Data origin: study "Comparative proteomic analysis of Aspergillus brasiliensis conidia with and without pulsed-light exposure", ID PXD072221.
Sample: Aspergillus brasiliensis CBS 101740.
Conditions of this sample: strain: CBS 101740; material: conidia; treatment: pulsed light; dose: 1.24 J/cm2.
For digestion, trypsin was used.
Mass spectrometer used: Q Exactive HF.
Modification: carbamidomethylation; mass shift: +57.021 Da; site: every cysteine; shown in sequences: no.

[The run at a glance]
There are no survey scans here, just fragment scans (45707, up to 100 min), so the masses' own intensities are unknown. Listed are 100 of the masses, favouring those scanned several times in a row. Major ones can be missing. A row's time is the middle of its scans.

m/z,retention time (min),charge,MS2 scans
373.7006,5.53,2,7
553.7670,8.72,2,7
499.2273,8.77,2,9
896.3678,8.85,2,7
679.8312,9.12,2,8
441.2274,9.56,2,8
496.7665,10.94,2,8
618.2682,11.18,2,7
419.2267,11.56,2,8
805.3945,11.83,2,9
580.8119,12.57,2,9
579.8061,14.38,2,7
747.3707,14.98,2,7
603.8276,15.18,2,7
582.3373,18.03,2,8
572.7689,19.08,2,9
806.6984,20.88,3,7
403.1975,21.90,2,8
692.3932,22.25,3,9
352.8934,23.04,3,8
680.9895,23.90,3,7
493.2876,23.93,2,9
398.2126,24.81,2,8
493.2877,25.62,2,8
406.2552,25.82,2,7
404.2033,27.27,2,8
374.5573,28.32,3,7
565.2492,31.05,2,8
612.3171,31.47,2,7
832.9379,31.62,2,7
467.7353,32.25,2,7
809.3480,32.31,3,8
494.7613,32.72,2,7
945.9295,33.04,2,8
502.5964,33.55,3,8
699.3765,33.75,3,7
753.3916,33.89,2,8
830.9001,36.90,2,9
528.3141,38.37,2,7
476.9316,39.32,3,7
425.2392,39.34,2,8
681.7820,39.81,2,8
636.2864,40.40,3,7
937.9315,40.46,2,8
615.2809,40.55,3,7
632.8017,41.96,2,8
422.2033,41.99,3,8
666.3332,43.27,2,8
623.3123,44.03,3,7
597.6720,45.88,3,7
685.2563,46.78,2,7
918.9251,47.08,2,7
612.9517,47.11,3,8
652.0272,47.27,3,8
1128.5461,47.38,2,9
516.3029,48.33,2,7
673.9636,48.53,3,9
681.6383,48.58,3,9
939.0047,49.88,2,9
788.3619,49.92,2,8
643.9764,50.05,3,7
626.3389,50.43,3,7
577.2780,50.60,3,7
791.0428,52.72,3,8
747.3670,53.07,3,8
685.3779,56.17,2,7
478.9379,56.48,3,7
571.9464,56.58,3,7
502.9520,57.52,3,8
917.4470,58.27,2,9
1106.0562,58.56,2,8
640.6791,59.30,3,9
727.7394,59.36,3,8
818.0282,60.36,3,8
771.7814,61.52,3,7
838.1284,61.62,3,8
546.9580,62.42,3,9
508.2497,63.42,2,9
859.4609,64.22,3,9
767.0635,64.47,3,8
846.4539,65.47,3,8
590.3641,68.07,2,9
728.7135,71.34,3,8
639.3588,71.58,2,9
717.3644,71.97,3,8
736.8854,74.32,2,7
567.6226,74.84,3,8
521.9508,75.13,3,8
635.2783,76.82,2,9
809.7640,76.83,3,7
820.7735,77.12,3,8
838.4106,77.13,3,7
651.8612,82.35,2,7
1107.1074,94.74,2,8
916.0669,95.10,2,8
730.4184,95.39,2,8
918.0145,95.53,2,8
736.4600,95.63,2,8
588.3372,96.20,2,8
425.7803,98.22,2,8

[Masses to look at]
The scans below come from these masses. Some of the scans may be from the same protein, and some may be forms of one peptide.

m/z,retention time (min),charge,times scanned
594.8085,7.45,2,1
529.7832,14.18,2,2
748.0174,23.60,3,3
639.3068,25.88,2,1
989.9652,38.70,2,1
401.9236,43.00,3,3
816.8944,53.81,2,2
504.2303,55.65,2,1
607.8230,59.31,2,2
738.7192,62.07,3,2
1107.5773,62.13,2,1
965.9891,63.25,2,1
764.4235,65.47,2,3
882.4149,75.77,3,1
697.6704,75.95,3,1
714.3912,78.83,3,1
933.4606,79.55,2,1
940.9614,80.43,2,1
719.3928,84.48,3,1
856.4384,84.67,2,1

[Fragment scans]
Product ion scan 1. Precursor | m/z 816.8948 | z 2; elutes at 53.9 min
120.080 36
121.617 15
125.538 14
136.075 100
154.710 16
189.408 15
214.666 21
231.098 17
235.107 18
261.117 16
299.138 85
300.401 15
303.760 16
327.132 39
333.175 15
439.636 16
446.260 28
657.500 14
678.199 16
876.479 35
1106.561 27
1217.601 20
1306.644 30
Ion assignments: 333.175: y3, 446.260: y4, 876.479: y8, 1106.561: y10, 1306.644: y12, 327.132: b2, 1217.601: y11-H2O, 299.138: a2, 231.098: internal ET, 235.107: internal YA, 136.075: Y immonium
Match: YYAETEGPYLLGEK
Conf.: 0.90
Protein: Glutathione S-transferase (ASPBRDRAFT_126401, A0A1L9UJC9)

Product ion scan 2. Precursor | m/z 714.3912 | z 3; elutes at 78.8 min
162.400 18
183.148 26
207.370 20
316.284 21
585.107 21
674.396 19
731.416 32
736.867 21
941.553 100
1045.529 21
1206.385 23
Ion assignments: 674.396: y6, 731.416: y7, 941.553: y9
Match: QGWKPDSLSTVPLGPFAALR picked at isotope +1
Conf.: 0.60
Alternatives: other, probability 0.40
Protein: Ca3427-like PBP 2 domain-containing protein (ASPBRDRAFT_57050, A0A1L9UCF9), if the peptide is right

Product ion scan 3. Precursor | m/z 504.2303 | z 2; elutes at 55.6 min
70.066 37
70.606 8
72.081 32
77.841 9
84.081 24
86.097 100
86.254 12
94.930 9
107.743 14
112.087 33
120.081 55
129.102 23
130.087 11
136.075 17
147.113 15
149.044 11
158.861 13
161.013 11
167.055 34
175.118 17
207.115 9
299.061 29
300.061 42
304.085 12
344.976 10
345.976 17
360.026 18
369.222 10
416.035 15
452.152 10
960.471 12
Ion assignments: none
Match: none found

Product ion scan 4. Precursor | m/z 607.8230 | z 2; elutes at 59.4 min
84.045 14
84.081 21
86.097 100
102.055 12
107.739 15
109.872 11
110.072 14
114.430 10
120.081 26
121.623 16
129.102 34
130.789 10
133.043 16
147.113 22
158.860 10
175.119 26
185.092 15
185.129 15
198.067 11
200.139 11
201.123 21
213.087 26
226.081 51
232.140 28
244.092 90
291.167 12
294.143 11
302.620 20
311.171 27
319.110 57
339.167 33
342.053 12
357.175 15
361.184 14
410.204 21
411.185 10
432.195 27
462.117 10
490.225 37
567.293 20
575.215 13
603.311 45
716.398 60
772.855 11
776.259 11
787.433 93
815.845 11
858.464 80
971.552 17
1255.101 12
Ion assignments: 175.119: y1, 232.140: y2, 361.184: y3, 490.225: y4, 603.311: y5, 716.398: y6, 787.433: y7, 858.464: y8, 971.552: y9, 244.092: b2, 357.175: b3, 226.081: b2-H2O, 339.167: b3-H2O, 410.204: b4-H2O, 411.185: b4-NH3, 102.055: a1, 185.129: internal IA, 84.045: E-H2O immonium, 86.097: L/I immonium
Match: ENIAALIEEGR
Conf.: 0.99
Protein: Glutathione S-transferase (ASPBRDRAFT_126401, A0A1L9UJC9)

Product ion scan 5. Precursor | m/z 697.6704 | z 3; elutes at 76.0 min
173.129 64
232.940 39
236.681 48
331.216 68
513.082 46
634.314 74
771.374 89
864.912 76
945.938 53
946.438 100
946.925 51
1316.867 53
Ion assignments: 331.216: y2, 771.374: y12^2, 945.938: y15^2, 173.129: a2, 946.438: y15^2 iso1
Match: VTYADFAIYQIMDNDRR
Conf.: 0.60
Alternatives: other, probability 0.40
Protein: Glutathione S-transferase (ASPBRDRAFT_126401, A0A1L9UJC9), if the peptide is right

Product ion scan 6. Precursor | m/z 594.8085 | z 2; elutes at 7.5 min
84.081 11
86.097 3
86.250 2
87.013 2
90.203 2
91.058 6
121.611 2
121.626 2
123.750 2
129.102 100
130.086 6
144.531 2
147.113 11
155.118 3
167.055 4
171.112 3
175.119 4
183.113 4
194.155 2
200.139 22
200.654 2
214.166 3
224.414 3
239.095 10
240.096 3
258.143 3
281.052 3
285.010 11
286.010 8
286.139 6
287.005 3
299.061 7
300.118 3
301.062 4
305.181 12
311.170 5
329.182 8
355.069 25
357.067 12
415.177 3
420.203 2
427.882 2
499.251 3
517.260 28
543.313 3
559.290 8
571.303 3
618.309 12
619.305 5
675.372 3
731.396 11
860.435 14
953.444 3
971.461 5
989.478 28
Ion assignments: 147.113: y1, 305.181: y3, 517.260: y5, 618.309: y6, 731.396: y7, 860.435: y8, 989.478: y9, 559.290: y10^2, 200.139: b2, 329.182: b3, 571.303: b5, 971.461: b9, 129.102: y1-H2O, 130.086: y1-NH3, 499.251: y5-H2O, 183.113: b2-NH3, 311.170: b3-H2O, 543.313: a5, 258.143: internal KE, 300.118: internal PDS, 84.081: K-NH3 immonium, 86.097: L/I immonium
Match: AKEELTPDSAK
Conf.: 0.99
Protein: Chaperone/heat shock protein Hsp12 (ASPBRDRAFT_40835, A0A1L9UNC0)

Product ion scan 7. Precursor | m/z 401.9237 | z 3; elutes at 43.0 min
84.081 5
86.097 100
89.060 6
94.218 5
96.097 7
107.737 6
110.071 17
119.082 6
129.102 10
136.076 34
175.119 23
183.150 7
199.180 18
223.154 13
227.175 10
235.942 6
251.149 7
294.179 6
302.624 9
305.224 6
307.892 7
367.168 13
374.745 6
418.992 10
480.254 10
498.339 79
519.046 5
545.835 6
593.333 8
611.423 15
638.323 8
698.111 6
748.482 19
Ion assignments: 175.119: y1, 498.339: y4, 611.423: y5, 748.482: y6, 374.745: y6^2, 545.835: y9^2, 227.175: b2, 199.180: a2, 223.154: internal HI-CO, 251.149: internal HI, 480.254: internal LTQH, 86.097: L/I immonium, 110.071: H immonium
Match: ILTQHIPILR
Conf.: 0.99
Protein: Glutathione S-transferase (ASPBRDRAFT_126401, A0A1L9UJC9)

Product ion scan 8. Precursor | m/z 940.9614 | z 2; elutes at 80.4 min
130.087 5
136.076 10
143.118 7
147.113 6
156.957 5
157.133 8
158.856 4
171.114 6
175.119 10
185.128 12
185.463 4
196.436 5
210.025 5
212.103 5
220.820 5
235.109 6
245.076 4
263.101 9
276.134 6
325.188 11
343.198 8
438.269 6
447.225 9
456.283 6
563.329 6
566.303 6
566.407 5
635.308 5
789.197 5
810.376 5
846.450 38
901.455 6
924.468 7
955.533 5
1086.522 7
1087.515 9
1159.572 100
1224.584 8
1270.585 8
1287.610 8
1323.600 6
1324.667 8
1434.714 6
Ion assignments: 175.119: y1, 563.329: y4, 846.450: y7, 1159.572: y10, 1287.610: y11, 1434.714: y12, 185.128: b2, 447.225: b4, 1270.585: y11-NH3, 635.308: y11-H2O^2, 157.133: a2, 235.109: internal FD-CO, 263.101: internal FD, 276.134: internal FQ
Match: ALFDFQPSEPGELQFR
Conf.: 0.90
Protein: Class E vacuolar protein-sorting machinery protein HSE1 (ASPBRDRAFT_37047, A0A1L9V1P0)

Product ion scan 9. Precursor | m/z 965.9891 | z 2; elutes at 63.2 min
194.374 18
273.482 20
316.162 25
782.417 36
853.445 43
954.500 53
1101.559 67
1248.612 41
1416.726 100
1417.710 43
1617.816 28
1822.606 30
Ion assignments: 782.417: y8, 853.445: y9, 954.500: y10, 1101.559: y11, 1248.612: y12, 1416.726: y14, 1617.816: y16
Match: EAISNPAFFTAGPGPAEVR
Conf.: 0.90
Protein: EDC4-like protein pdc1 beta-propeller domain-containing protein (ASPBRDRAFT_42762, A0A1L9UMN5)

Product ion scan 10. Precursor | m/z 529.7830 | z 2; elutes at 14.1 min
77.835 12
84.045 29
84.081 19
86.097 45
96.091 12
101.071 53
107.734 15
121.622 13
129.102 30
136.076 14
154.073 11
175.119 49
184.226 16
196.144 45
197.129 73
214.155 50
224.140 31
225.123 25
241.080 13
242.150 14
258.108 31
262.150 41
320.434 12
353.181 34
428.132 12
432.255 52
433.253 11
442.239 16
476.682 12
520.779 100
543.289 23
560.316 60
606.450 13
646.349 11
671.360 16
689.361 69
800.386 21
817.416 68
Ion assignments: 175.119: y1, 262.150: y2, 432.255: y4, 560.316: y5, 689.361: y6, 817.416: y7, 242.150: b2, 543.289: y5-NH3, 800.386: y7-NH3, 224.140: b2-H2O, 225.123: b2-NH3, 353.181: b3-NH3, 101.071: a1, 214.155: a2, 520.779: parent-H2O^2, 258.108: internal QE, 84.045: E-H2O immonium, 86.097: L/I immonium
Match: QLQEQGISR
Conf.: 0.99
Protein: Glutathione S-transferase (ASPBRDRAFT_126401, A0A1L9UJC9)

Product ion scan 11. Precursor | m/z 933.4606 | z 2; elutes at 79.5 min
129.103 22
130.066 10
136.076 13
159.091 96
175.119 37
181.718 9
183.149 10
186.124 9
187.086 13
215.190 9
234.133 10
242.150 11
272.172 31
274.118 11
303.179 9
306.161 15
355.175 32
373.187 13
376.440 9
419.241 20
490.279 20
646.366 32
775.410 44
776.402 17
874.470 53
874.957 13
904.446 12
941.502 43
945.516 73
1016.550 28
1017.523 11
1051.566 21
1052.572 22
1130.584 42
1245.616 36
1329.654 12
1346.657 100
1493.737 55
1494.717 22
Ion assignments: 175.119: y1, 272.172: y2, 419.241: y3, 490.279: y4, 646.366: y6, 775.410: y7, 874.470: y8, 945.516: y9, 1016.550: y10, 1130.584: y11, 1245.616: y12, 1346.657: y13, 1493.737: y14, 373.187: b3, 1329.654: y13-NH3, 355.175: b3-H2O, 242.150: internal AAV, 274.118: internal SW, 159.091: W immonium
Match: VSWFTDNAAVEGVAFPR
Conf.: 0.99
Protein: 6-phosphogluconolactonase (ASPBRDRAFT_52938, A0A1L9UTU5)

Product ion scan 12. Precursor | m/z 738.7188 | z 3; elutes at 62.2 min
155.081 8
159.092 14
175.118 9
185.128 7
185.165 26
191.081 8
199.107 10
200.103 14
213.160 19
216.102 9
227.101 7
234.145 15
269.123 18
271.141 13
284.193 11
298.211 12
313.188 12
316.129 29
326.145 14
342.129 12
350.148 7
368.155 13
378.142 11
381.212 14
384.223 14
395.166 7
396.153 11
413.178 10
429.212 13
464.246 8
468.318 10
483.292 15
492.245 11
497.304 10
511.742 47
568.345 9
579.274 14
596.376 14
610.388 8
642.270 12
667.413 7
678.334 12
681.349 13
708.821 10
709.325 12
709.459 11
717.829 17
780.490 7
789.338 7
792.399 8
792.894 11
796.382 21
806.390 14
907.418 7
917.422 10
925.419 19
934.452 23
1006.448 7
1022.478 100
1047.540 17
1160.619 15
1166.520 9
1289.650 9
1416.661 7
Ion assignments: 234.145: y2, 381.212: y3, 681.349: y6, 796.382: y7, 925.419: y8, 1022.478: y9, 511.742: y9^2, 1166.520: y11, 717.829: y14^2, 213.160: b2, 284.193: b3, 483.292: b5, 596.376: b6, 709.459: b7, 780.490: b8, 492.245: y4-NH3, 907.418: y8-H2O, 708.821: y14-H2O^2, 709.325: y14-NH3^2, 185.165: a2, 155.081: internal PG, 185.128: internal LA, 199.107: internal PE-CO, 200.103: internal AQ, 227.101: internal PE, 269.123: internal PGN, 271.141: internal AQA, 298.211: internal ALL, 313.188: internal LAQ, 326.145: internal PGNG, 342.129: internal PED, 384.223: internal LAQA, 413.178: internal PGNGS, 642.270: internal PEDTAQ
Match: VLAQALLAPGNGSPEDTAQFSK
Conf.: 0.99
Protein: 6-phosphogluconolactonase (ASPBRDRAFT_52938, A0A1L9UTU5)
Likely interfering peptide: WELLQQVDTSTR [z=2] - 175.118: y1, 316.129: b2, 429.212: b3, 464.246: y4, 579.274: y5, 934.452: y8, 1047.540: y9, 1160.619: y10

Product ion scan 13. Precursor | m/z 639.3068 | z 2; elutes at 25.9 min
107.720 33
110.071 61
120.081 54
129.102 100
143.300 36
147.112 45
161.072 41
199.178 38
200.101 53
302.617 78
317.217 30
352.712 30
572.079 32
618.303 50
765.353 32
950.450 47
Ion assignments: 147.112: y1, 317.217: y3, 618.303: y6, 950.450: y9, 200.101: b2, 129.102: y1-H2O, 120.081: F immonium
Match: AQQNAFDDAVAK
Conf.: 0.90
Protein: Class E vacuolar protein-sorting machinery protein HSE1 (ASPBRDRAFT_37047, A0A1L9V1P0)

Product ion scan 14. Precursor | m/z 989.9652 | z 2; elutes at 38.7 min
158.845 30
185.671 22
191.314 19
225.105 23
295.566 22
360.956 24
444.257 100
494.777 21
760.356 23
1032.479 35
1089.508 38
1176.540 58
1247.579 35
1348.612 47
Ion assignments: 444.257: y4, 1032.479: y10, 1089.508: y11, 1176.540: y12, 1247.579: y13, 1348.612: y14
Match: VDLSSETASGGSVETDPTAR
Conf.: 0.90
Protein: Vesicular-fusion protein SEC18 (ASPBRDRAFT_51665, A0A1L9UWL6)

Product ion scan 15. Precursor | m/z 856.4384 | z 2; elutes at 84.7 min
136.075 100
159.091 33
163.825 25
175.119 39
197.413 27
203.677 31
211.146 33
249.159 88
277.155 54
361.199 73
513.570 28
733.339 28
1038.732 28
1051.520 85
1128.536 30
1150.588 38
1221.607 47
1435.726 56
Ion assignments: 175.119: y1, 361.199: y2, 1051.520: y8, 1150.588: y9, 1435.726: y12, 277.155: b2, 249.159: a2, 136.075: Y immonium, 159.091: W immonium
Match: YIVDAVADIYIDWR
Conf.: 0.90
Protein: Glutathione S-transferase (ASPBRDRAFT_126401, A0A1L9UJC9)

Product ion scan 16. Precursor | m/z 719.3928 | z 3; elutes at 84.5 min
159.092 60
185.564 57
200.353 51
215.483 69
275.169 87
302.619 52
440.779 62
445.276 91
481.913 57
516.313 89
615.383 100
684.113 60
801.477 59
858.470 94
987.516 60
Ion assignments: 275.169: y3, 445.276: y5, 516.313: y6, 615.383: y7, 801.477: y8, 858.470: y9, 987.516: y10, 159.092: W immonium
Match: EKEIDVAIGLTEGWVAGLAGK
Conf.: 0.90
Protein: Ca3427-like PBP 2 domain-containing protein (ASPBRDRAFT_57050, A0A1L9UCF9)

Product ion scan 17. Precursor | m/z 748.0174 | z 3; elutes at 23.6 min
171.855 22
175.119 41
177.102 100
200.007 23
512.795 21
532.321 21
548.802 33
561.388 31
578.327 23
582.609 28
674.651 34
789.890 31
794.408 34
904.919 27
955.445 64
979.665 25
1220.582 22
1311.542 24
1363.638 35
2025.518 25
Ion assignments: 175.119: y1, 532.321: y4, 794.408: y6, 1363.638: y12, 789.890: y14^2, 904.919: y16^2, 955.445: y17^2, 177.102: a2
Match: GFQTDDSKSGPQEAFDKTQR
Conf.: 0.90
Protein: Chaperone/heat shock protein Hsp12 (ASPBRDRAFT_40835, A0A1L9UNC0)

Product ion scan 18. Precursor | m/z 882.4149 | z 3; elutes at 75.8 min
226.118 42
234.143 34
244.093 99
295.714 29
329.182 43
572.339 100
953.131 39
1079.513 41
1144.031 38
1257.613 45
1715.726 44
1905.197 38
Ion assignments: 234.143: y2, 572.339: y5, 1079.513: y17^2, 1144.031: y18^2, 244.093: b3, 226.118: internal PQ, 329.182: internal QIS
Match: DAGIEFSEVRYPYDENWPQISK picked at isotope +2
Conf.: 0.60
Alternatives: other, probability 0.40
Protein: Glutathione S-transferase (ASPBRDRAFT_126401, A0A1L9UJC9), if the peptide is right

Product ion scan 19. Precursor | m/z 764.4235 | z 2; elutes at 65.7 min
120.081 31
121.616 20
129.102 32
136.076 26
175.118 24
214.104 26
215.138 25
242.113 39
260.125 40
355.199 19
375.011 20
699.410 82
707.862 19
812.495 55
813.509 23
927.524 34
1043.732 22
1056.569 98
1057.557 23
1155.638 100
Ion assignments: 175.118: y1, 699.410: y6, 812.495: y7, 927.524: y8, 1056.569: y9, 1155.638: y10, 260.125: b3, 242.113: b3-H2O, 355.199: b4-H2O, 215.138: internal TI
Match: TGTIVEDLPQSLVR
Conf.: 0.99
Protein: Glutathione S-transferase (ASPBRDRAFT_126401, A0A1L9UJC9)

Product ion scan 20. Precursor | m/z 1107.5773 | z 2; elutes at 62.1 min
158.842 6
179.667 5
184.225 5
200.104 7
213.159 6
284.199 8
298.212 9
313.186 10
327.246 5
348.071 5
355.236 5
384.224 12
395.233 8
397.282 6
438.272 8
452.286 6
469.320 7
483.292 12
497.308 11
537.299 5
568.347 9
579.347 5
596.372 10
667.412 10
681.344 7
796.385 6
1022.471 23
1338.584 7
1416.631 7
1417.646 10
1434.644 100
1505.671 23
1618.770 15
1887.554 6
Same neutral mass as scan 12, at another charge and at about the same time. The peaks in common include scan 12's b2, b3, b5, b6, y6, y7 and y9.
Ion assignments: 681.344: y6, 796.385: y7, 1022.471: y9, 1434.644: y14, 1505.671: y15, 1618.770: y16, 213.159: b2, 284.199: b3, 483.292: b5, 596.372: b6, 1416.631: y14-H2O, 1417.646: y14-NH3, 395.233: b4-NH3, 579.347: b6-NH3, 200.104: internal AQ, 298.212: internal ALL, 313.186: internal LAQ, 384.224: internal LAQA
Match: VLAQALLAPGNGSPEDTAQFSK
Conf.: 0.90
Protein: 6-phosphogluconolactonase (ASPBRDRAFT_52938, A0A1L9UTU5)

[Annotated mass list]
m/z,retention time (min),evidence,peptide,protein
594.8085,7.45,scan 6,AKEELTPDSAK,Chaperone/heat shock protein Hsp12 (A0A1L9UNC0)
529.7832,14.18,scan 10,QLQEQGISR,Glutathione S-transferase (A0A1L9UJC9)
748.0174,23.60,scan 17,GFQTDDSKSGPQEAFDKTQR,Chaperone/heat shock protein Hsp12 (A0A1L9UNC0)
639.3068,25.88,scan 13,AQQNAFDDAVAK,Class E vacuolar protein-sorting machinery protein HSE1 (A0A1L9V1P0)
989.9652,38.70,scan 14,VDLSSETASGGSVETDPTAR,Vesicular-fusion protein SEC18 (A0A1L9UWL6)
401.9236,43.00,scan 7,ILTQHIPILR,Glutathione S-transferase (A0A1L9UJC9)
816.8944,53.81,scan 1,YYAETEGPYLLGEK,Glutathione S-transferase (A0A1L9UJC9)
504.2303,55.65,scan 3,unknown,-
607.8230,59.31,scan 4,ENIAALIEEGR,Glutathione S-transferase (A0A1L9UJC9)
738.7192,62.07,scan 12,VLAQALLAPGNGSPEDTAQFSK,6-phosphogluconolactonase (A0A1L9UTU5)
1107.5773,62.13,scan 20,VLAQALLAPGNGSPEDTAQFSK,6-phosphogluconolactonase (A0A1L9UTU5)
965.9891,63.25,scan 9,EAISNPAFFTAGPGPAEVR,EDC4-like protein pdc1 beta-propeller domain-containing protein (A0A1L9UMN5)
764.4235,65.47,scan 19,TGTIVEDLPQSLVR,Glutathione S-transferase (A0A1L9UJC9)
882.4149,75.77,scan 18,DAGIEFSEVRYPYDENWPQISK picked at isotope +2 (uncertain),"Glutathione S-transferase (A0A1L9UJC9), if the peptide is right"
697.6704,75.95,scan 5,VTYADFAIYQIMDNDRR (uncertain),"Glutathione S-transferase (A0A1L9UJC9), if the peptide is right"
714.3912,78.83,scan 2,QGWKPDSLSTVPLGPFAALR picked at isotope +1 (uncertain),"Ca3427-like PBP 2 domain-containing protein (A0A1L9UCF9), if the peptide is right"
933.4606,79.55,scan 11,VSWFTDNAAVEGVAFPR,6-phosphogluconolactonase (A0A1L9UTU5)
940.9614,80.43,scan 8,ALFDFQPSEPGELQFR,Class E vacuolar protein-sorting machinery protein HSE1 (A0A1L9V1P0)
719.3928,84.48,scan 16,EKEIDVAIGLTEGWVAGLAGK,Ca3427-like PBP 2 domain-containing protein (A0A1L9UCF9)
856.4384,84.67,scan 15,YIVDAVADIYIDWR,Glutathione S-transferase (A0A1L9UJC9)

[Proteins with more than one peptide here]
- Scans 1, 4, 7, 10, 15 and 19: 6 peptides of Glutathione S-transferase (ASPBRDRAFT_126401, A0A1L9UJC9). These scans cover residues 52-60, 73-82, 100-113, 142-155, 173-186 and 195-205 of its 205 residues. Scans 5 and 18 may belong here too.
- Scans 6 and 17: 2 peptides of Chaperone/heat shock protein Hsp12 (ASPBRDRAFT_40835, A0A1L9UNC0). These scans cover residues 13-23 and 43-62 of its 89 residues.
- Scans 8 and 13: 2 peptides of Class E vacuolar protein-sorting machinery protein HSE1 (ASPBRDRAFT_37047, A0A1L9V1P0). These scans cover residues 4-15 and 223-238 of its 612 residues.
- Scans 11, 12 and 20: 2 peptides of 6-phosphogluconolactonase (ASPBRDRAFT_52938, A0A1L9UTU5). These scans cover residues 51-72 and 246-262 of its 266 residues.